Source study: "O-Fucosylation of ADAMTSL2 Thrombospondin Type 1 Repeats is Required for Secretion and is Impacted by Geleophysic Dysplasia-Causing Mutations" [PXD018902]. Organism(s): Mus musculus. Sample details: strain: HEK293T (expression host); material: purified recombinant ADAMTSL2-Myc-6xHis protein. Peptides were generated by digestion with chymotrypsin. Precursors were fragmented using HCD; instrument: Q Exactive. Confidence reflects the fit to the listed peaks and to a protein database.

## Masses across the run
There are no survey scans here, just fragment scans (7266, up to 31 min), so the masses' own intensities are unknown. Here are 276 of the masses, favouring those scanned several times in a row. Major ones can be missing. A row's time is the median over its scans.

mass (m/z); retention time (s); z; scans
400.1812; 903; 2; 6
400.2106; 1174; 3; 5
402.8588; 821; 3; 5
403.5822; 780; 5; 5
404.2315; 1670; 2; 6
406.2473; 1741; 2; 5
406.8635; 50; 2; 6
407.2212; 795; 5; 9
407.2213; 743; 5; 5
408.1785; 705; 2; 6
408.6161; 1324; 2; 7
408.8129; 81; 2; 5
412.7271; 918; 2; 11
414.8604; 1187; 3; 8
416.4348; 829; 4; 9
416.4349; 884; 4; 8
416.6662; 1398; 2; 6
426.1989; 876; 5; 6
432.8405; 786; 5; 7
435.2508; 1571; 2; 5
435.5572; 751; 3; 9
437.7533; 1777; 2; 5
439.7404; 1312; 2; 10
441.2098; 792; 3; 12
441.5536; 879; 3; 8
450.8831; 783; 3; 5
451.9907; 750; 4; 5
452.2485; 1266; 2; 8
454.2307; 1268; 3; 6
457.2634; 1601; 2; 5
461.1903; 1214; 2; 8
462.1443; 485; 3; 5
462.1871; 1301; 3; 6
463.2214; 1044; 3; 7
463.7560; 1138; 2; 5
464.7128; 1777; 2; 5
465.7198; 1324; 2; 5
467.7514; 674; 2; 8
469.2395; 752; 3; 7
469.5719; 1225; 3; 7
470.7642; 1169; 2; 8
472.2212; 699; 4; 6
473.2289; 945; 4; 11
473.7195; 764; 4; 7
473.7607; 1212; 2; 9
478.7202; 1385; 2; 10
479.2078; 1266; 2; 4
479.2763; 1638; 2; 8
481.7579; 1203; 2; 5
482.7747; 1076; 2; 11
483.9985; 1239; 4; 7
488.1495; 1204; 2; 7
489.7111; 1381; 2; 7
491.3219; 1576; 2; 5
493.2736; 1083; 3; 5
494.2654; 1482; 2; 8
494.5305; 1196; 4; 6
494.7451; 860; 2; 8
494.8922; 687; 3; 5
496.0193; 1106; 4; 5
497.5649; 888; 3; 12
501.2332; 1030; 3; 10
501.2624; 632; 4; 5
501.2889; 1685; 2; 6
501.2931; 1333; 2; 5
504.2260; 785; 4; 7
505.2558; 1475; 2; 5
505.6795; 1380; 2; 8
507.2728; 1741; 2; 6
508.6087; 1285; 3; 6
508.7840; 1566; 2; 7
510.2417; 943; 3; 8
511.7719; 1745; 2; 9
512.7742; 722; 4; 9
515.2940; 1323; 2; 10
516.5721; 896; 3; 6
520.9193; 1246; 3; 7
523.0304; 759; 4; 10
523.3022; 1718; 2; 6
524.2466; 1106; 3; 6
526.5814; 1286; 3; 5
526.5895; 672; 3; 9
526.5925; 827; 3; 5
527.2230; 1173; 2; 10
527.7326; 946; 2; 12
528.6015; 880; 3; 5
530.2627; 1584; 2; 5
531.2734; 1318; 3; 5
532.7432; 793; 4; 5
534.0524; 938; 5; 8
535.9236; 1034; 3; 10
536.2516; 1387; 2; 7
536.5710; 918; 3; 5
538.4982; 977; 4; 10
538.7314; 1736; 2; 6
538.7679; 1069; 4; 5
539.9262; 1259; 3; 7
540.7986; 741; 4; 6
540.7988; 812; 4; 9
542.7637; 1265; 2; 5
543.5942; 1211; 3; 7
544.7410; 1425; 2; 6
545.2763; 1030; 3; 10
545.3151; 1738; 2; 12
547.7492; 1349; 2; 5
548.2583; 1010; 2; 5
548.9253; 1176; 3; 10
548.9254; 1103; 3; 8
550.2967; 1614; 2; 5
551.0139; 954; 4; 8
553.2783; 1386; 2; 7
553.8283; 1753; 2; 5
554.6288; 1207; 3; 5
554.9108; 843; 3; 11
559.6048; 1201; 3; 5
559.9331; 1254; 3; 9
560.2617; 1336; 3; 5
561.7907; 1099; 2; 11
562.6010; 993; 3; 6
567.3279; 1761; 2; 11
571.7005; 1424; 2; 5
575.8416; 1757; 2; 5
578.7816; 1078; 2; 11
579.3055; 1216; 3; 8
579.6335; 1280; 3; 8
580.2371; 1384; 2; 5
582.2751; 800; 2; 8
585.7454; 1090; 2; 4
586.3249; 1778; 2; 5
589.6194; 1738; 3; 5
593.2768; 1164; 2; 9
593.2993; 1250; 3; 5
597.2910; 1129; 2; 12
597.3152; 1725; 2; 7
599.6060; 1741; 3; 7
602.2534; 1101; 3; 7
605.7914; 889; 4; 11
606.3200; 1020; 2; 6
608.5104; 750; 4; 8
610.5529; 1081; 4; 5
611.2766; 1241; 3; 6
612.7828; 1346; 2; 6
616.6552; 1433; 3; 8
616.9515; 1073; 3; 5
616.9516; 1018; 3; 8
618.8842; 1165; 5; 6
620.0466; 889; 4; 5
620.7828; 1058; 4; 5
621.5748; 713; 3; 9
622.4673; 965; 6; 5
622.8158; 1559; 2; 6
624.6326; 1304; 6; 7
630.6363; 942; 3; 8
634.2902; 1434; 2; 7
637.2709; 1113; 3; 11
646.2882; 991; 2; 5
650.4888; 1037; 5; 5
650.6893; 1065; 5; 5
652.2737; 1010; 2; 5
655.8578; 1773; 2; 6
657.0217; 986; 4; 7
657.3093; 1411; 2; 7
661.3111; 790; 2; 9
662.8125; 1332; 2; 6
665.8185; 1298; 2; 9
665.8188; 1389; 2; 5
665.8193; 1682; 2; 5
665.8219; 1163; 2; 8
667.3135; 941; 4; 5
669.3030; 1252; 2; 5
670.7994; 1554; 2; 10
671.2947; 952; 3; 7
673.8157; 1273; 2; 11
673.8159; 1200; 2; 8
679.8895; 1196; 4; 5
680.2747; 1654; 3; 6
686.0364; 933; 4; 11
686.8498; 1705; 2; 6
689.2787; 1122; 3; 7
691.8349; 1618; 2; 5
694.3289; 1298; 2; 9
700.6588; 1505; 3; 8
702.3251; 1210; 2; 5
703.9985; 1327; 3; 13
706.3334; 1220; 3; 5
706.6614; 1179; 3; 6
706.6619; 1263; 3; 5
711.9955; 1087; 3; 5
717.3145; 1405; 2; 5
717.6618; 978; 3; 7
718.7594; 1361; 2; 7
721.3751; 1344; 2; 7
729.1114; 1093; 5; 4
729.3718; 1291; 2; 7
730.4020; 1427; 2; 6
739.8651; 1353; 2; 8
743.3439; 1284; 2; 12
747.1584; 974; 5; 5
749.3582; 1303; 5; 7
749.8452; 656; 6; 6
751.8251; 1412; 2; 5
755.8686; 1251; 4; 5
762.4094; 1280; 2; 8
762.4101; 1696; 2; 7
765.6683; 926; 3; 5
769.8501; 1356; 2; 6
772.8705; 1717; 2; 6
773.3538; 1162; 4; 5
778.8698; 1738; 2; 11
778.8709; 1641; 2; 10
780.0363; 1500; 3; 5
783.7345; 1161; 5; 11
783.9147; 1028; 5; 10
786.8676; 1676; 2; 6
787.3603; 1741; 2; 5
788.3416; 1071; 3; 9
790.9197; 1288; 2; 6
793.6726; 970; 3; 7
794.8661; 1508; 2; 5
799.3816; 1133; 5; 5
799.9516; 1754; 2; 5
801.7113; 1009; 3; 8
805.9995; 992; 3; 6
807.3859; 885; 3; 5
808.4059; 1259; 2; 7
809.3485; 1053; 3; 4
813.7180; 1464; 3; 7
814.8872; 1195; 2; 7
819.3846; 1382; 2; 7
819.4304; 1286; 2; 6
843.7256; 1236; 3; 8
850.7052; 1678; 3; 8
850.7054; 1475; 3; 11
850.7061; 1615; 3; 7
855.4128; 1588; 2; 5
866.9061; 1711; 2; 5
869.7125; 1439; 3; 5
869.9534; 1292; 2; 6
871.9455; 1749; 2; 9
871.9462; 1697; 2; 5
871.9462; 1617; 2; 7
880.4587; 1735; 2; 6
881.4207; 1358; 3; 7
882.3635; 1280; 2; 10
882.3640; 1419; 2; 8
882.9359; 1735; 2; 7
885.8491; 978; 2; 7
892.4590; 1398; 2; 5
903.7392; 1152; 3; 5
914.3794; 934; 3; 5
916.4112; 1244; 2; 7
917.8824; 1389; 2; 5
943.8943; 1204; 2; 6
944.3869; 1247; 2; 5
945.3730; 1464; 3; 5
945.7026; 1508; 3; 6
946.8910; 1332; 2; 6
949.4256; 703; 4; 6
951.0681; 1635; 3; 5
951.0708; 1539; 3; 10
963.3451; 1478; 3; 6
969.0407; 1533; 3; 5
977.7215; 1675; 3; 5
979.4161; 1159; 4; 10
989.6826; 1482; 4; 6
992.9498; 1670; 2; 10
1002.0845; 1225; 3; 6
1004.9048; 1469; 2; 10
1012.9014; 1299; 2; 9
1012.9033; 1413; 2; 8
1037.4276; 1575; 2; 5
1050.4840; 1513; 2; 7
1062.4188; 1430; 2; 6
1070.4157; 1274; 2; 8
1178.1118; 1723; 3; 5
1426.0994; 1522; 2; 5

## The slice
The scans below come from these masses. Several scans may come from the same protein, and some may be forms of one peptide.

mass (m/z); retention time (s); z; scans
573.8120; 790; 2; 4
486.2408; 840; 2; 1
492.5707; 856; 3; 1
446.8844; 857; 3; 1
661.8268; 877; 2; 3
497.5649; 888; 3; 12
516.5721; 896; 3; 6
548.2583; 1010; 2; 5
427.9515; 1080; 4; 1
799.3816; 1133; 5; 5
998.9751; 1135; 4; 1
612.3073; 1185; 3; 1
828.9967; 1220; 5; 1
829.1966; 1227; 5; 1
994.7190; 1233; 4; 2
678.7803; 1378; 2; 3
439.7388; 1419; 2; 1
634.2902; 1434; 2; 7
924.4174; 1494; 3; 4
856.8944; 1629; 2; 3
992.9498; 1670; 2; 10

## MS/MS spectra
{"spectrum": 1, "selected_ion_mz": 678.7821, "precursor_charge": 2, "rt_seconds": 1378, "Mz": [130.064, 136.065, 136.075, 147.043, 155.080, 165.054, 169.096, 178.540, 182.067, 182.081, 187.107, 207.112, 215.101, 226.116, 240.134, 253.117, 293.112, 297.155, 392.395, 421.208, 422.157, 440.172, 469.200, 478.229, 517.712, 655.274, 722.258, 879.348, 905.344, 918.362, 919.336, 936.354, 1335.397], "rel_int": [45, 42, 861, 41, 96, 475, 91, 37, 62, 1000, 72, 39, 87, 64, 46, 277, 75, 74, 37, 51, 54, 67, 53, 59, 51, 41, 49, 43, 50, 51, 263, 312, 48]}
Sequence: VDYEENEGPAAY
ID confidence: 90%
From: ADAMTS-like protein 2 (Adamtsl2, Q7TSK7)
Fragment annotation:
y1	182.081
y2	253.117
y4	421.208
y5	478.229
b2	215.101
b8	936.354
b8-NH3	919.336
a2	187.107
int(GP)	155.080
int(PA)	169.096
int(GPA)	226.116
int(PAA)	240.134
int(YE)	293.112
int(GPAA)	297.155
int(YEE)	422.157
immonium Y	136.075

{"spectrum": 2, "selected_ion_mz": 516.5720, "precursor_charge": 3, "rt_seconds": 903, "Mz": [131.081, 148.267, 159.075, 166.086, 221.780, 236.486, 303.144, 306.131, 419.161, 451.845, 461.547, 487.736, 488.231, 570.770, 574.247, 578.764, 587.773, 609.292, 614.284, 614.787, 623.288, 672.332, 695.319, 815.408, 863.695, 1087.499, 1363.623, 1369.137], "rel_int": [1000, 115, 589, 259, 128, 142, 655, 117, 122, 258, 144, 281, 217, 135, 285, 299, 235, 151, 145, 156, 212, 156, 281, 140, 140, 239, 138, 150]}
Sequence: SAD(+57.02)KDDREISAHF
ID confidence: 45%
Other possibilities: SADK(+57.02)DDREISAHF 15%; SADKD(+57.02)DREISAHF 5%; (+57.02)-SADKDDREISAHF 5%; something else 30%
From: ADAMTS-like protein 2 (Adamtsl2, Q7TSK7), if the peptide is right
Fragment annotation (first sequence):
y1	166.086
y2	303.144
y8(2+)	487.736
y10(2+)	609.292
y11(2+)	695.319
b2	159.075
b5	574.247
b9	1087.499
b10(2+)	587.773
b11(2+)	623.288
b10-H2O(2+)	578.764
b11-H2O(2+)	614.284
a2	131.081
b11-H2O(2+) 13C	614.787

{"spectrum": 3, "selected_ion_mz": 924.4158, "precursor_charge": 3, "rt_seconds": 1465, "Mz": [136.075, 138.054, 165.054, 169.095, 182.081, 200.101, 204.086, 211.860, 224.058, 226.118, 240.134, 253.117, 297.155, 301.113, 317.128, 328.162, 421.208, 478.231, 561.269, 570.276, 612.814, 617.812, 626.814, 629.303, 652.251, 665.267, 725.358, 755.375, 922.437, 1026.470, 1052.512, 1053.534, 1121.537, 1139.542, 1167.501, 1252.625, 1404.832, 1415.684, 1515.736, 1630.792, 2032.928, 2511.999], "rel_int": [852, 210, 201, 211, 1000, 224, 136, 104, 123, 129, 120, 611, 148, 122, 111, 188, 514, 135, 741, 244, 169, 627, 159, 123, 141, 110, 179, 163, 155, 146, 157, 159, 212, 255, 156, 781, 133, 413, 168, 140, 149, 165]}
Relative to scan 1, this peptide measures about 1414.68 Da heavier. Shared peaks include scan 1's y1, y2, y4 and y5.
Sequence: AQGAPRSSPAESLYVDYEENEGPAAY
ID confidence: 90%
From: ADAMTS-like protein 2 (Adamtsl2, Q7TSK7)
Fragment annotation:
y1	182.081
y2	253.117
y4	421.208
y5	478.231
b2	200.101
b4	328.162
b8	755.375
b11	1052.512
b12	1139.542
b12(2+)	570.276
b13	1252.625
b13(2+)	626.814
b14	1415.684
b12-H2O	1121.537
b12-H2O(2+)	561.269
b13-H2O(2+)	617.812
b19-H2O	2032.928
b22-NH3(2+)	1167.501
int(AP)	169.095
int(GAP)	226.118
int(PAA)	240.134
int(GPAA)	297.155
int(NEG)	301.113
immonium Y	136.075

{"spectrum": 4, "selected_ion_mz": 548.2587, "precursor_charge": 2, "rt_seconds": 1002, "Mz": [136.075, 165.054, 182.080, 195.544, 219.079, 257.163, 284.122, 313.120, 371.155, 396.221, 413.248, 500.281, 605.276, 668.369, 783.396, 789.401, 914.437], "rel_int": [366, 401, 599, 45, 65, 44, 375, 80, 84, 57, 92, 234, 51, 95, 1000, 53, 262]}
Sequence: KQGVSPADMY
ID confidence: 99%
From: ADAMTS-like protein 2 (Adamtsl2, Q7TSK7)
Fragment annotation:
y1	182.080
y2	313.120
b2	257.163
b4	413.248
b5	500.281
b7	668.369
b8	783.396
b9	914.437
b4-NH3	396.221
int(PAD)	284.122
int(SPAD)	371.155
immonium Y	136.075

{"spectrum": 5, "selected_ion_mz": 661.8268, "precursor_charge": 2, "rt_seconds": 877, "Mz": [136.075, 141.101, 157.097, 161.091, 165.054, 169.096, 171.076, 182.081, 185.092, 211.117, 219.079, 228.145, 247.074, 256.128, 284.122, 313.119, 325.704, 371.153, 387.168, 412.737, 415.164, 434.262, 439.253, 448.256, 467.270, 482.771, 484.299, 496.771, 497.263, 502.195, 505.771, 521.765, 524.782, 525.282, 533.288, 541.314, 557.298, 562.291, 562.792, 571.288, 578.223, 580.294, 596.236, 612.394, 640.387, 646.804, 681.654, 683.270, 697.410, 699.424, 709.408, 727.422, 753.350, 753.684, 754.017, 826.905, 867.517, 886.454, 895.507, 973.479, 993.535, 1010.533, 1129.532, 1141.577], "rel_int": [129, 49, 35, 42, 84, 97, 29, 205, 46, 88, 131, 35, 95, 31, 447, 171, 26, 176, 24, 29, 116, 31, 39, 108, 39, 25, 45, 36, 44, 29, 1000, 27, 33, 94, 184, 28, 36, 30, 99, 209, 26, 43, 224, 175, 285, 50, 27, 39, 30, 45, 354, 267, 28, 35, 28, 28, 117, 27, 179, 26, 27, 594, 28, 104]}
Compared with scan 4, this peptide measures about 227.14 Da heavier. Recurring here: scan 4's y1 and y2. Moved by the same mass: scan 4's b2 to 484.299 (b4 here), b4 to 640.387 (b6 here), b5 to 727.422 (b7 here), b7 to 895.507 (b9 here), b8 to 1010.533 (b10 here).
Sequence: ARKQGVSPADMY
ID confidence: 99%
From: ADAMTS-like protein 2 (Adamtsl2, Q7TSK7)
Fragment annotation:
y1	182.081
y2	313.119
y5	596.236
y6	683.270
b2	228.145
b4	484.299
b5	541.314
b6	640.387
b7	727.422
b8(2+)	412.737
b9	895.507
b9(2+)	448.256
b10	1010.533
b10(2+)	505.771
b11	1141.577
b11(2+)	571.288
y5-H2O	578.223
b2-NH3	211.117
b4-NH3	467.270
b7-H2O	709.408
b9-H2O(2+)	439.253
b10-H2O(2+)	496.771
b10-NH3(2+)	497.263
b11-H2O(2+)	562.291
a6	612.394
a7	699.424
a9	867.517
int(PA-CO)	141.101
int(GV)	157.097
int(PA)	169.096
int(SP)	185.092
int(DM-CO)	219.079
int(DM)	247.074
int(SPA)	256.128
int(PAD)	284.122
int(SPAD)	371.153
int(PADM)	415.164
immonium Y	136.075

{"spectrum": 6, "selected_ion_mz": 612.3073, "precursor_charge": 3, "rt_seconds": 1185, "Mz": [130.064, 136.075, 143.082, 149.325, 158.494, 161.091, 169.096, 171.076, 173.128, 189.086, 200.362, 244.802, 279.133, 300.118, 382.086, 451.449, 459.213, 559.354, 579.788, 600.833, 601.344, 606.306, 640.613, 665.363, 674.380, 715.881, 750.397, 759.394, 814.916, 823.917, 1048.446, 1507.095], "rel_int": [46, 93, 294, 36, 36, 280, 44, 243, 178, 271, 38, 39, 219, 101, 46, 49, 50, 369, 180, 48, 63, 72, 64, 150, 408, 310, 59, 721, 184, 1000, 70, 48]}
Sequence: STESTERQELDSARLL
ID confidence: 99%
From: ADAMTS-like protein 2 (Adamtsl2, Q7TSK7)
Fragment annotation:
y5	559.354
y6	674.380
y10(2+)	600.833
y11(2+)	665.363
y12(2+)	715.881
y13(2+)	759.394
y14(2+)	823.917
b2	189.086
b9	1048.446
y13-H2O(2+)	750.397
y14-H2O(2+)	814.916
b2-H2O	171.076
b3-H2O	300.118
a2	161.091
prec-H2O(3+)	606.306

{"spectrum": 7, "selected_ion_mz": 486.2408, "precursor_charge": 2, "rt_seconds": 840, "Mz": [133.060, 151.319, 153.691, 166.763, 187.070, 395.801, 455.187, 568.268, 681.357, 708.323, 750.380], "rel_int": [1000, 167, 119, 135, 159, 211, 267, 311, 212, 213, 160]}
Sequence: TSHELLSAN
ID confidence: 99%
From: ADAMTS-like protein 2 (Adamtsl2, Q7TSK7)
Fragment annotation:
y1	133.060
b4	455.187
b5	568.268
b6	681.357
y2-NH3	187.070
b7-H2O	750.380

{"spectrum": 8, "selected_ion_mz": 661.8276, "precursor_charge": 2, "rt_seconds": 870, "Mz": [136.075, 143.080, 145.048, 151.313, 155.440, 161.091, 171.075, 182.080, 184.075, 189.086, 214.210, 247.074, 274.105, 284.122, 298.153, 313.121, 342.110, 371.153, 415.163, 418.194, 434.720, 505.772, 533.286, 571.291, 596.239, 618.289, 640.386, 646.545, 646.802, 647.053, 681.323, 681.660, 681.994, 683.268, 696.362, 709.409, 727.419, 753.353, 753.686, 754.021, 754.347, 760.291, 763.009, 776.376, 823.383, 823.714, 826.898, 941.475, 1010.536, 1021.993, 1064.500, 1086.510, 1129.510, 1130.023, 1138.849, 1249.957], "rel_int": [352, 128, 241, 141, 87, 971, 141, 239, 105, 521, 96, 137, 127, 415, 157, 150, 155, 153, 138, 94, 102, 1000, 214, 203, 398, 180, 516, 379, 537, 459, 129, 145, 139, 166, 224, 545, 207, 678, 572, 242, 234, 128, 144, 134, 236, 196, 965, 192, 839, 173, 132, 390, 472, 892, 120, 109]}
The same precursor as scan 5 and at about the same time. Shared peaks include scan 5's b7, b10, b10(2+), b11(2+), y1, y2, y5 and y6.
Sequence: ARKQGVSPADMY
ID confidence: 90%
From: ADAMTS-like protein 2 (Adamtsl2, Q7TSK7)
Fragment annotation:
y1	182.080
y2	313.121
y5	596.239
y6	683.268
b6	640.386
b7	727.419
b10	1010.536
b10(2+)	505.772
b11(2+)	571.291
b7-H2O	709.409
int(PAD)	284.122
int(SPAD)	371.153
int(PADM)	415.163
immonium Y	136.075

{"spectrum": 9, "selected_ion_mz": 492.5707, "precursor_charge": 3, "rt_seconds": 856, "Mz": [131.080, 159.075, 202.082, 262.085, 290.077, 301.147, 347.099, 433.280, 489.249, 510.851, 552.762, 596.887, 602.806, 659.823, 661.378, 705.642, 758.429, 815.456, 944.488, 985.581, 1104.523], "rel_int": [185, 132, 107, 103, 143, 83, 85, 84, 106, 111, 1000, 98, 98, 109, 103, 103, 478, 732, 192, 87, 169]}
Sequence: ASGGVC(+57.02)EGPPRGKGF
ID confidence: 90%
From: ADAMTS-like protein 2 (Adamtsl2, Q7TSK7)
Fragment annotation:
y6	661.378
y7	758.429
y8	815.456
y9	944.488
y10	1104.523
y10(2+)	552.762
b2	159.075
a2	131.080
int(SGG)	202.082
int(C(+57.02)E-CO)	262.085
int(C(+57.02)E)	290.077
int(C(+57.02)EG)	347.099

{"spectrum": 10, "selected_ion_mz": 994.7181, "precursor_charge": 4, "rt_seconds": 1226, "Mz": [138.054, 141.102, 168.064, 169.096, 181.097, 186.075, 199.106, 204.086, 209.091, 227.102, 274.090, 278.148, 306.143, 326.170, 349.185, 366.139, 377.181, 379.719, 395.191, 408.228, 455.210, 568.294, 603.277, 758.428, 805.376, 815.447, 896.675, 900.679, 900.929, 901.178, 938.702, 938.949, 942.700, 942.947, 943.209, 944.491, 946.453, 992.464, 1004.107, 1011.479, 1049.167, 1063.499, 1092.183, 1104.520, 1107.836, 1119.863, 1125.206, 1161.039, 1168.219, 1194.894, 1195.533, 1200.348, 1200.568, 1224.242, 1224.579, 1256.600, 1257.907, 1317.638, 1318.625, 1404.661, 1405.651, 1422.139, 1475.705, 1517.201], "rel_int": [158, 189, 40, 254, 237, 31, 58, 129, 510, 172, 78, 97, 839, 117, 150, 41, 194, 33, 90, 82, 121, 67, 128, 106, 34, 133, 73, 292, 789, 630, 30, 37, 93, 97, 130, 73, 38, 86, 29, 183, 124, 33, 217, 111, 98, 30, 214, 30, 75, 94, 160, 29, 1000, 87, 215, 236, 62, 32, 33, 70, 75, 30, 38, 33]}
Compared with scan 9, this peptide measures about 2500.15 Da heavier. The peaks in common include scan 9's y7, y8, y9 and y10.
Sequence: (-17.03)-QPPAPEVELGPSRGQESNEVC(+57.02)KQASGGVC(+57.02)EGPPRGKGF
ID confidence: 90%
From: ADAMTS-like protein 2 (Adamtsl2, Q7TSK7)
Fragment annotation:
y4	408.228
y7	758.428
y7(2+)	379.719
y8	815.447
y9	944.491
y10	1104.520
y13	1317.638
y14	1404.661
y15	1475.705
y18(2+)	946.453
y22(2+)	1161.039
y28(3+)	992.464
y30(3+)	1049.167
y31(3+)	1092.183
y32(3+)	1125.206
y33(3+)	1168.219
y34(3+)	1200.568
y35(3+)	1224.242
y36(3+)	1256.600
y36(4+)	942.700
b2	209.091
b3	306.143
b4	377.181
b6	603.277
a2	181.097
a3	278.148
a4	349.185
int(PA-CO)	141.102
int(PA)	169.096
int(PE-CO)	199.106
int(PE)	227.102
int(PEV)	326.170
int(PAPE)	395.191
int(PEVE)	455.210
int(PEVEL)	568.294
y36(4+) 13C	942.947
y35(3+) 13C	1224.579

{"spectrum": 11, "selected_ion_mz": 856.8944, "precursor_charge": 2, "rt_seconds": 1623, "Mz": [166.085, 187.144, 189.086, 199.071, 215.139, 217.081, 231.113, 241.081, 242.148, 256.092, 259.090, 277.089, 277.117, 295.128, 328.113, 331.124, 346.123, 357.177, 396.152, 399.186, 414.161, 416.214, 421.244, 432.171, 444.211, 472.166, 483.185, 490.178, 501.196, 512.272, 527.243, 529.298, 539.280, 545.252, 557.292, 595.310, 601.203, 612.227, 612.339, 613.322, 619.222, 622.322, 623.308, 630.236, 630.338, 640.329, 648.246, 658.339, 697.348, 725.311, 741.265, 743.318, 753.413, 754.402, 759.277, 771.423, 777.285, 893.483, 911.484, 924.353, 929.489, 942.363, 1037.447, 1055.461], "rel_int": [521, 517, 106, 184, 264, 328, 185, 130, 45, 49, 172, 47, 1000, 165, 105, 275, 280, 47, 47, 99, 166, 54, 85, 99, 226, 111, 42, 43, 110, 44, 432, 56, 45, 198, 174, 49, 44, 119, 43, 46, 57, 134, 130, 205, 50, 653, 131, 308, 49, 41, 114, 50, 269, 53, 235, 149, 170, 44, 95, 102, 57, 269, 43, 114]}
Sequence: TISDQLLGTGSESEEF
ID confidence: 90%
From: ADAMTS-like protein 2 (Adamtsl2, Q7TSK7)
Fragment annotation:
y1	166.085
y2	295.128
y9	942.363
y10	1055.461
b2	215.139
b5	545.252
b6	658.339
b7	771.423
b9	929.489
y2-H2O	277.117
y9-H2O	924.353
y10-H2O	1037.447
b4-H2O	399.186
b5-H2O	527.243
b6-H2O	640.329
b7-H2O	753.413
b7-NH3	754.402
b9-H2O	911.484
a2	187.144
int(SE-CO)	189.086
int(SE-H2O)	199.071
int(SE)	217.081
int(EE-H2O)	241.081
int(QL)	242.148
int(EE)	259.090
int(ESE-H2O)	328.113
int(SDQ)	331.124
int(ESE)	346.123
int(DQL)	357.177
int(ISDQ)	444.211

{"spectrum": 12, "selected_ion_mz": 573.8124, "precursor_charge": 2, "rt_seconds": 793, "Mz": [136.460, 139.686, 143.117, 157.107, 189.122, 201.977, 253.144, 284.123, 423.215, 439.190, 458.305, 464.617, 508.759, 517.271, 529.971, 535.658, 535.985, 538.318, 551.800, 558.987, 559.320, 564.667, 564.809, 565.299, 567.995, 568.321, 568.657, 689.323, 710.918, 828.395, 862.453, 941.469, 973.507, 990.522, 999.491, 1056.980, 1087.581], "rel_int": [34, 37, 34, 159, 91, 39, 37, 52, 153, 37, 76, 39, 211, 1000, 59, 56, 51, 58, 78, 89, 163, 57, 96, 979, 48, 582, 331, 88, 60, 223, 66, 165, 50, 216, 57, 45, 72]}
Sequence: RQTSSERLGL
ID confidence: 99%
From: ADAMTS-like protein 2 (Adamtsl2, Q7TSK7)
Fragment annotation:
y2	189.122
y4	458.305
y8	862.453
y9	990.522
b6	689.323
b7(2+)	423.215
y9-NH3	973.507
b7-NH3	828.395
b8-NH3	941.469
prec-H2O(2+)	564.809
prec-NH3(2+)	565.299

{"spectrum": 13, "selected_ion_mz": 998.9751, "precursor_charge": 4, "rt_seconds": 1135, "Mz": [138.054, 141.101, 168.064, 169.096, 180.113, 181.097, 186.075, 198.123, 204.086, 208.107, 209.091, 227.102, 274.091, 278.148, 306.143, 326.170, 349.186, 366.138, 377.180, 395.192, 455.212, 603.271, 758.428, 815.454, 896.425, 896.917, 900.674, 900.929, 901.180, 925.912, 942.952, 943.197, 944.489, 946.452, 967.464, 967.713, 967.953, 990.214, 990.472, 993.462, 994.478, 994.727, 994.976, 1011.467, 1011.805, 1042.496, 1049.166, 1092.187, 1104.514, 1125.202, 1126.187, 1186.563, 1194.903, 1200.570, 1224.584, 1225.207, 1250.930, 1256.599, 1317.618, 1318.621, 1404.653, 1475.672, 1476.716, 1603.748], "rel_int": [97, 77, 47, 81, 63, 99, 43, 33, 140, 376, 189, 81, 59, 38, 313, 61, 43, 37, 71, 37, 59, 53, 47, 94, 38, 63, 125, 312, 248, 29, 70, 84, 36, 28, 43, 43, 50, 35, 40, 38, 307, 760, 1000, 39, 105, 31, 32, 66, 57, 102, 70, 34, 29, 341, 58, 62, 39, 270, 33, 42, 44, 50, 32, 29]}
Compared with scan 10, the neutral mass is about 17.03 Da heavier. Recurring here: scan 10's y13, y14, y18(2+), y30(3+), y31(3+), y32(3+), y34(3+) and y36(3+).
Sequence: QPPAPEVELGPSRGQESNEVC(+57.02)KQASGGVC(+57.02)EGPPRGKGF
ID confidence: 90%
From: ADAMTS-like protein 2 (Adamtsl2, Q7TSK7)
Fragment annotation:
y7	758.428
y8	815.454
y9	944.489
y10	1104.514
y13	1317.618
y14	1404.653
y16	1603.748
y18(2+)	946.452
y29(3+)	1011.467
y30(3+)	1049.166
y31(3+)	1092.187
y32(3+)	1125.202
y34(3+)	1200.570
y36(3+)	1256.599
y11-NH3	1186.563
b2-H2O	208.107
b2-NH3	209.091
b3-NH3	306.143
b4-NH3	377.180
b6-NH3	603.271
b19-NH3(2+)	993.462
b20-H2O(2+)	1042.496
a2	198.123
prec-H2O(4+)	994.478
prec-NH3(4+)	994.727
int(PA-CO)	141.101
int(PA)	169.096
int(PE)	227.102
int(PEV)	326.170
int(PAPE)	395.192
int(PEVE)	455.212
prec-NH3(4+) 13C	994.976
y29(3+) 13C	1011.805
y13 13C	1318.621

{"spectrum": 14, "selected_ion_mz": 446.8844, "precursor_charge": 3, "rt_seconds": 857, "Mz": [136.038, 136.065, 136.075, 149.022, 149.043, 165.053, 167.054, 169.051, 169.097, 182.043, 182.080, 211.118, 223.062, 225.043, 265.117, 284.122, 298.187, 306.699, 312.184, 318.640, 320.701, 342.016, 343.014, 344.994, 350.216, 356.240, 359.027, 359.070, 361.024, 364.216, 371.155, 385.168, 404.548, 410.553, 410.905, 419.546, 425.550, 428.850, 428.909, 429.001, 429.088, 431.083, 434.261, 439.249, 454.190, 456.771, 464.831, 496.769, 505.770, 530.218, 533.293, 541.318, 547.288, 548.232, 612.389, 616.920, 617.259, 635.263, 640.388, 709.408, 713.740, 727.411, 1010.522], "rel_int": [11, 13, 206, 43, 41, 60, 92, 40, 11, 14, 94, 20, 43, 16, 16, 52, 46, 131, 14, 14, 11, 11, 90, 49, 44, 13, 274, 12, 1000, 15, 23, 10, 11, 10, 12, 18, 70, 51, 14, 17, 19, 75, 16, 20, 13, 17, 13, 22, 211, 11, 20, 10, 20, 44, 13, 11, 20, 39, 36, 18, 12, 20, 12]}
Compared with scan 8, this peptide measures about 15.99 Da heavier. Recurring here: that scan's b6, b7, b10, b10(2+) and y1.
Sequence: ARKQGVSPADM(+15.99)Y
ID confidence: 99%
From: ADAMTS-like protein 2 (Adamtsl2, Q7TSK7)
Fragment annotation:
y1	182.080
b3	356.240
b5	541.318
b6	640.388
b6(2+)	320.701
b7	727.411
b7(2+)	364.216
b10	1010.522
b10(2+)	505.770
y2-CH4SO	265.117
y5-CH4SO	548.232
y6-CH4SO	635.263
b2-NH3	211.118
b6-NH3(2+)	312.184
b7-H2O	709.408
b9-H2O(2+)	439.249
b10-H2O(2+)	496.769
a6	612.389
prec-CH4SO(3+)	425.550
int(PAD)	284.122
int(SPAD)	371.155
immonium Y	136.075

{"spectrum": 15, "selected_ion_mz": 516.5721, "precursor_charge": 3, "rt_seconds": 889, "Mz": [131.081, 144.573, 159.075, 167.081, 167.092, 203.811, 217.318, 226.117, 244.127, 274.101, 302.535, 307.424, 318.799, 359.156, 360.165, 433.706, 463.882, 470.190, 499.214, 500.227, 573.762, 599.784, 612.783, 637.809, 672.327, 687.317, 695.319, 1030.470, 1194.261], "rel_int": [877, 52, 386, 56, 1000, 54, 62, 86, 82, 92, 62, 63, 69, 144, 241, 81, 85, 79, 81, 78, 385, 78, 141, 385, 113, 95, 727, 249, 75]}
Sequence: SADKDDREISAH(+57.02)F
ID confidence: 40%
Other possibilities: something else 60%
From: ADAMTS-like protein 2 (Adamtsl2, Q7TSK7), if the peptide is right
Fragment annotation:
y2	360.165
y9(2+)	573.762
y10(2+)	637.809
y11(2+)	695.319
y11(3+)	463.882
b2	159.075
b3	274.101
b9	1030.470
y4-H2O	500.227
b5-H2O	499.214
a2	131.081
int(DK)	244.127
int(DKD)	359.156

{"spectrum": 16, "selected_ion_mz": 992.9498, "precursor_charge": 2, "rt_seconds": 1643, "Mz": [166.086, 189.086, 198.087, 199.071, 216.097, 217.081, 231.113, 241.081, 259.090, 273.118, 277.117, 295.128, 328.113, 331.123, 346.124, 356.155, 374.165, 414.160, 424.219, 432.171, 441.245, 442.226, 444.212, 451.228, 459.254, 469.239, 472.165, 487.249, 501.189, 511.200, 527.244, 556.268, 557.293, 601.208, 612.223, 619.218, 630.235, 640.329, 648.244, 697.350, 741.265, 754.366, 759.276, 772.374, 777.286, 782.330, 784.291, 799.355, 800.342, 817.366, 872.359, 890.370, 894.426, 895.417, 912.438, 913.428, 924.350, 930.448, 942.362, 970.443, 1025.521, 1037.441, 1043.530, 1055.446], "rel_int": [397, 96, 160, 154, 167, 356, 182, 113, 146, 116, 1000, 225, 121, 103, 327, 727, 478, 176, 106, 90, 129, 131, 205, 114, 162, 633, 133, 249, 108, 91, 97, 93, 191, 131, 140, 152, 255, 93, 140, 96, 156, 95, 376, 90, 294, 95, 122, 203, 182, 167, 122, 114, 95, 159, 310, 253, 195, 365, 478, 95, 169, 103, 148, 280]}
Relative to scan 11, this peptide measures about 272.11 Da heavier. The peaks in common include scan 11's y1, y2, y9 and y10. Shifted by that mass: scan 11's b2 to 487.249 (b5 here), b5 to 817.366 (b8 here), b6 to 930.448 (b9 here), b7 to 1043.530 (b10 here).
Sequence: SANTISDQLLGTGSESEEF
ID confidence: 99%
From: ADAMTS-like protein 2 (Adamtsl2, Q7TSK7)
Fragment annotation:
y1	166.086
y2	295.128
y4	511.200
y7	784.291
y9	942.362
y10	1055.446
b3	273.118
b4	374.165
b5	487.249
b8	817.366
b9	930.448
b10	1043.530
y2-H2O	277.117
y9-H2O	924.350
y10-H2O	1037.441
b4-H2O	356.155
b5-H2O	469.239
b6-H2O	556.268
b8-H2O	799.355
b8-NH3	800.342
b9-H2O	912.438
b9-NH3	913.428
b10-H2O	1025.521
a5	459.254
int(SE-CO)	189.086
int(NT-H2O)	198.087
int(SE-H2O)	199.071
int(NT)	216.097
int(SE)	217.081
int(EE-H2O)	241.081
int(EE)	259.090
int(ESE-H2O)	328.113
int(SDQ)	331.123
int(ESE)	346.124

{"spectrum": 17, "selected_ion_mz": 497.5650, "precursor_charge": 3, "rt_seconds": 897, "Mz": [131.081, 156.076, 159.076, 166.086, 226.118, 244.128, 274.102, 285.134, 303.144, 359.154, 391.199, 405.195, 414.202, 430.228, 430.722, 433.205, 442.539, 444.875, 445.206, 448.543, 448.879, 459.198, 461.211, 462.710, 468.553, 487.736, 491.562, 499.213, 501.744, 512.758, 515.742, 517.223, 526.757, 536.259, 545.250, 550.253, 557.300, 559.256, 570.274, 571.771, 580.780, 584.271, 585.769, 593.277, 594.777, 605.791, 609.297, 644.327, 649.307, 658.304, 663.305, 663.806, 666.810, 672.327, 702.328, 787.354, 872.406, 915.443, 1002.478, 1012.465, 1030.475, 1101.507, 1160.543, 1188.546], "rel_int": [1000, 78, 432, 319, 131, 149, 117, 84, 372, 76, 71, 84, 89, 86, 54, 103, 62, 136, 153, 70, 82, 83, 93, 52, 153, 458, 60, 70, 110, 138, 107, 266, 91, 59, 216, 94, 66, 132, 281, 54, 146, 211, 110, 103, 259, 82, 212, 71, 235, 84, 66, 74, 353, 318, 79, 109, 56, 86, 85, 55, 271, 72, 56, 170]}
Sequence: SADKDDREISAHF
ID confidence: 99%
From: ADAMTS-like protein 2 (Adamtsl2, Q7TSK7)
Fragment annotation:
y1	166.086
y2	303.144
y4	461.211
y8(2+)	487.736
y9(2+)	545.250
y10(2+)	609.297
y11(2+)	666.810
y11(3+)	444.875
y12(2+)	702.328
y12(3+)	468.553
b2	159.076
b3	274.102
b5	517.223
b8(2+)	459.198
b9	1030.475
b9(2+)	515.742
b10(2+)	559.256
b11	1188.546
b11(2+)	594.777
b12(2+)	663.305
y2-H2O	285.134
b5-H2O	499.213
b9-H2O	1012.465
b10-H2O(2+)	550.253
b11-H2O(2+)	585.769
a2	131.081
a9	1002.478
a11	1160.543
prec-H2O(3+)	491.562
int(DK)	244.128
int(DKD)	359.154
y11(3+) 13C	445.206
b12(2+) 13C	663.806

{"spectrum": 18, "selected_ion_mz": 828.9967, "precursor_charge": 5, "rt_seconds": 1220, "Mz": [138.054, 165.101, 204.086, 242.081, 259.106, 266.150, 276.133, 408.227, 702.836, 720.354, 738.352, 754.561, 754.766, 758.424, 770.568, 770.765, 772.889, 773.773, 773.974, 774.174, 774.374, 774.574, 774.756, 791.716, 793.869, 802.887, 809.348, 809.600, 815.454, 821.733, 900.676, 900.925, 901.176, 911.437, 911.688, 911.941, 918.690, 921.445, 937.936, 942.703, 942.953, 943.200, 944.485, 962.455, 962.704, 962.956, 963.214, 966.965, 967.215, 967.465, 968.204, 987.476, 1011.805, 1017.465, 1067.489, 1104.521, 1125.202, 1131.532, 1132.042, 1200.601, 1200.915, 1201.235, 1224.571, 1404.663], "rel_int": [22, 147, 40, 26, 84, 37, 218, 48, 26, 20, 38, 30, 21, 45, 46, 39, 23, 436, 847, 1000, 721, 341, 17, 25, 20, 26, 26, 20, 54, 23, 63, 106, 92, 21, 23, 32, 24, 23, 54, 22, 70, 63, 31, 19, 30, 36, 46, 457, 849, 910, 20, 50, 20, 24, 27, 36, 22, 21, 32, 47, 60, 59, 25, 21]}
Sequence: FQPPAPEVELGPSRGQESNEVC(+57.02)KQASGGVC(+57.02)EGPPRGKGF at M+1
ID confidence: 90%
From: ADAMTS-like protein 2 (Adamtsl2, Q7TSK7)
Fragment annotation:
y4	408.227
y7	758.424
y8	815.454
y9	944.485
y10	1104.521
y14	1404.663
y14(2+)	702.836
y15(2+)	738.352
y32(3+)	1125.202
y37(5+)	773.773
b2	276.133
y16-NH3(2+)	793.869
y18-NH3(2+)	937.936
y19-NH3(2+)	987.476
b2-NH3	259.106
b15-H2O(2+)	772.889
y37(5+) 13C	773.974
y37(5+) 13C2	774.174
y37(5+) 13C3	774.374

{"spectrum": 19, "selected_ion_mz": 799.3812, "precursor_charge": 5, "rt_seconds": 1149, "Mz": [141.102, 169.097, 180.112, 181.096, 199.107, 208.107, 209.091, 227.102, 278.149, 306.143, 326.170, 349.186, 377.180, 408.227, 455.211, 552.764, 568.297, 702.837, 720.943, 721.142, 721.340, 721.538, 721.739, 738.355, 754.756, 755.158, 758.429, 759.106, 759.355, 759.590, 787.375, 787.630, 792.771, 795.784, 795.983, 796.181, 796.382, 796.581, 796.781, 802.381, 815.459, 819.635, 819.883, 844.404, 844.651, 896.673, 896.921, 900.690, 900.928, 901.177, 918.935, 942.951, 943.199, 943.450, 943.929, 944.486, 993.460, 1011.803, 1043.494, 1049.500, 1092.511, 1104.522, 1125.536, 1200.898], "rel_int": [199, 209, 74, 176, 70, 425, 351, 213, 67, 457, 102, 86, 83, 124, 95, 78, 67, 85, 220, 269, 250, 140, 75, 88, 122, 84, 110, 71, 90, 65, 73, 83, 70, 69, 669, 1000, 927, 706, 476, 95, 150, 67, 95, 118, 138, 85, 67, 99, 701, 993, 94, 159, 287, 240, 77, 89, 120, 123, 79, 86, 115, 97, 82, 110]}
The same neutral mass as scan 13, at another charge and at about the same time. The peaks in common include that scan's y7, y9 and y10.
Sequence: QPPAPEVELGPSRGQESNEVC(+57.02)KQASGGVC(+57.02)EGPPRGKGF
ID confidence: 60%
Other possibilities: something else 40%
From: ADAMTS-like protein 2 (Adamtsl2, Q7TSK7), if the peptide is right
Fragment annotation:
y4	408.227
y7	758.429
y9	944.486
y10	1104.522
y10(2+)	552.764
y14(2+)	702.837
y15(2+)	738.355
y16(2+)	802.381
b2-H2O	208.107
b2-NH3	209.091
b3-NH3	306.143
b4-NH3	377.180
b19-NH3(2+)	993.460
prec-H2O(5+)	795.784
prec-NH3(5+)	795.983
int(PEV)	326.170
int(PEVE)	455.211
int(PEVEL)	568.297
prec-NH3(5+) 13C	796.181
prec-NH3(5+) 13C2	796.382
prec-NH3(5+) 13C3	796.581

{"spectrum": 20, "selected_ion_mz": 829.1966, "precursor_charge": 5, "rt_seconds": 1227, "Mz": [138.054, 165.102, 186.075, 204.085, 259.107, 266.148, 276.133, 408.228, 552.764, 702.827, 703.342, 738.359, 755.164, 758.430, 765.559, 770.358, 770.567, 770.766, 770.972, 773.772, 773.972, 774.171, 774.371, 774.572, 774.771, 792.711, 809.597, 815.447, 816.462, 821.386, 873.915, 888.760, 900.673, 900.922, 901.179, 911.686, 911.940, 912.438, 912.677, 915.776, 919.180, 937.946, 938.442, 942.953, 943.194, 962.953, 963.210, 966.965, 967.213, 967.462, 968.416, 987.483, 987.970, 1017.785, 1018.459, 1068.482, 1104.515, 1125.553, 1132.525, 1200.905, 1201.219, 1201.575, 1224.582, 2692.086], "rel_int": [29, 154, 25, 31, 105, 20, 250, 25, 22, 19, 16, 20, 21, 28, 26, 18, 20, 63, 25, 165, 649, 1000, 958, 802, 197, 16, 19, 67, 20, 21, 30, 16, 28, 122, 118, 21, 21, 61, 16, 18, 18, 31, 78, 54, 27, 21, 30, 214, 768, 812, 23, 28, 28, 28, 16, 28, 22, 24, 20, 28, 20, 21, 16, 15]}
Sequence: FQPPAPEVELGPSRGQESNEVC(+57.02)KQASGGVC(+57.02)EGPPRGKGF at M+2
ID confidence: 60%
Other possibilities: something else 40%
From: ADAMTS-like protein 2 (Adamtsl2, Q7TSK7), if the peptide is right
Fragment annotation:
y4	408.228
y7	758.430
y8	815.447
y10	1104.515
y10(2+)	552.764
y14(2+)	702.827
y15(2+)	738.359
y22(3+)	774.371
y37(5+)	773.772
b2	276.133
y18-NH3(2+)	937.946
y19-NH3(2+)	987.483
b2-NH3	259.107
int(PPA)	266.148
y37(5+) 13C	773.972
y37(5+) 13C2	774.171
y18-NH3(2+) 13C	938.442

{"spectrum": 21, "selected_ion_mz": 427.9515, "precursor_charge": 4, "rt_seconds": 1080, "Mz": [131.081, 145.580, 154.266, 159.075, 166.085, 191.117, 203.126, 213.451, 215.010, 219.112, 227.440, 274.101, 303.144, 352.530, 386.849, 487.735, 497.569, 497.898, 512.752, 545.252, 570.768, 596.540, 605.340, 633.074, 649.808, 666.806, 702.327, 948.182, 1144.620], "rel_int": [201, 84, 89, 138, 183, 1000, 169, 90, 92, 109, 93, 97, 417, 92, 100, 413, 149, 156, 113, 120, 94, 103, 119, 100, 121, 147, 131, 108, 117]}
Compared with scan 17, this peptide measures about 218.10 Da heavier. Recurring here: that scan's y1, y2, y8(2+), y9(2+), y11(2+) and y12(2+).
Sequence: AFSADKDDREISAHF
ID confidence: 99%
From: ADAMTS-like protein 2 (Adamtsl2, Q7TSK7)
Fragment annotation:
y1	166.085
y2	303.144
y8(2+)	487.735
y9(2+)	545.252
y11(2+)	666.806
y12(2+)	702.327
y13(3+)	497.569
b2	219.112
a2	191.117
int(SA-CO)	131.081
int(SA)	159.075
int(SAD)	274.101

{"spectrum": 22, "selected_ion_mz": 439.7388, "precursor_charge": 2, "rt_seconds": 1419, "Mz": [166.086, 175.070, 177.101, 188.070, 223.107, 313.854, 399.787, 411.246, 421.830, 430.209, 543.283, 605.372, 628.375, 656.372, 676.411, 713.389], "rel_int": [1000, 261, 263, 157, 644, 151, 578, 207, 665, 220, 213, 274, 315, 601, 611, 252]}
Sequence: DSARLLGF
ID confidence: 99%
From: ADAMTS-like protein 2 (Adamtsl2, Q7TSK7)
Fragment annotation:
y1	166.086
y2	223.107
y5	605.372
y6	676.411
b4	430.209
b5	543.283
b6	656.372
b7	713.389
a2	175.070
a6	628.375

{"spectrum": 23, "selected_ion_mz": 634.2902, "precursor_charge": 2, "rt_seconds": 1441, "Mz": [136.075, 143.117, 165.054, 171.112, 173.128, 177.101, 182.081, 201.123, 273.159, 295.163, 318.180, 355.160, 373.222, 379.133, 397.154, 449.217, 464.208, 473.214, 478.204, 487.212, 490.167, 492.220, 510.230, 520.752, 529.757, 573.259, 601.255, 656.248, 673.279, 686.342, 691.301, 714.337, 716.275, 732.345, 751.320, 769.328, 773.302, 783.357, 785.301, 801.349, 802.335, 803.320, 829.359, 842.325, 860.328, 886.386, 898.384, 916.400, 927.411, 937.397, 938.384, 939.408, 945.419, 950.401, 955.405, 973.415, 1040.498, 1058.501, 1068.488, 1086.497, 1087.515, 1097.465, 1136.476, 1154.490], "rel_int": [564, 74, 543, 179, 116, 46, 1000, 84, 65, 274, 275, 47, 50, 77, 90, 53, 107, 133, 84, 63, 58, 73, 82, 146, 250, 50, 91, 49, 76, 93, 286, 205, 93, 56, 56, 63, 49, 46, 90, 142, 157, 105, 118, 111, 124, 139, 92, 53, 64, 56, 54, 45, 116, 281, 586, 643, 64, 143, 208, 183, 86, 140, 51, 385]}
Sequence: LGFMQHN(+0.98)GSLY
ID confidence: 99%
From: ADAMTS-like protein 2 (Adamtsl2, Q7TSK7)
Fragment annotation:
y1	182.081
y2	295.163
y6	691.301
y8	950.401
y9	1097.465
y10	1154.490
b2	171.112
b3	318.180
b4	449.217
b6	714.337
b7	829.359
b8	886.386
b9	973.415
b9(2+)	487.212
b10	1086.497
y7-H2O	801.349
y7-NH3	802.335
y10-H2O	1136.476
b9-H2O	955.405
b9-H2O(2+)	478.204
b10-H2O	1068.488
a2	143.117
a6	686.342
a9	945.419
a10	1058.501
int(SL-CO)	173.128
int(SL)	201.123
immonium Y	136.075

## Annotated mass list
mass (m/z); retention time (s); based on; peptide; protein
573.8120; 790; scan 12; RQTSSERLGL; Adamtsl2
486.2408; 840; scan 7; TSHELLSAN; Adamtsl2
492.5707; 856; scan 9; ASGGVC(+57.02)EGPPRGKGF; Adamtsl2
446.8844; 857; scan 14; ARKQGVSPADM(+15.99)Y; Adamtsl2
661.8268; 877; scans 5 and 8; ARKQGVSPADMY; Adamtsl2
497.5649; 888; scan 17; SADKDDREISAHF; Adamtsl2
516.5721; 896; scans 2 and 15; SAD(+57.02)KDDREISAHF (only a guess); Adamtsl2, if the peptide is right
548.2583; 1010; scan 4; KQGVSPADMY; Adamtsl2
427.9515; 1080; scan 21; AFSADKDDREISAHF; Adamtsl2
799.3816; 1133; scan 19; QPPAPEVELGPSRGQESNEVC(+57.02)KQASGGVC(+57.02)EGPPRGKGF (uncertain); Adamtsl2, if the peptide is right
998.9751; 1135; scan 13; QPPAPEVELGPSRGQESNEVC(+57.02)KQASGGVC(+57.02)EGPPRGKGF; Adamtsl2
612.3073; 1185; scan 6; STESTERQELDSARLL; Adamtsl2
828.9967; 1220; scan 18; FQPPAPEVELGPSRGQESNEVC(+57.02)KQASGGVC(+57.02)EGPPRGKGF at M+1; Adamtsl2
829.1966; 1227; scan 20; FQPPAPEVELGPSRGQESNEVC(+57.02)KQASGGVC(+57.02)EGPPRGKGF at M+2 (uncertain); Adamtsl2, if the peptide is right
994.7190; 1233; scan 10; (-17.03)-QPPAPEVELGPSRGQESNEVC(+57.02)KQASGGVC(+57.02)EGPPRGKGF; Adamtsl2
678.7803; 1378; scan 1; VDYEENEGPAAY; Adamtsl2
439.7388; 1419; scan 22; DSARLLGF; Adamtsl2
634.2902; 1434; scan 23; LGFMQHN(+0.98)GSLY; Adamtsl2
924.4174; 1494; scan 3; AQGAPRSSPAESLYVDYEENEGPAAY; Adamtsl2
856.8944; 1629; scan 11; TISDQLLGTGSESEEF; Adamtsl2
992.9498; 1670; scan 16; SANTISDQLLGTGSESEEF; Adamtsl2

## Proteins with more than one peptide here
- Scans 1, 3, 4, 5, 6, 7, 8, 9, 10, 11, 12, 13, 14, 16, 17, 18, 21, 22 and 23: 16 peptides of ADAMTS-like protein 2 (Adamtsl2, Q7TSK7). These scans cover residues 353-388, 393-431, 440-479, 490-515 and 561-572 of its 957 residues. Scans 2, 15, 19 and 20 may belong here too.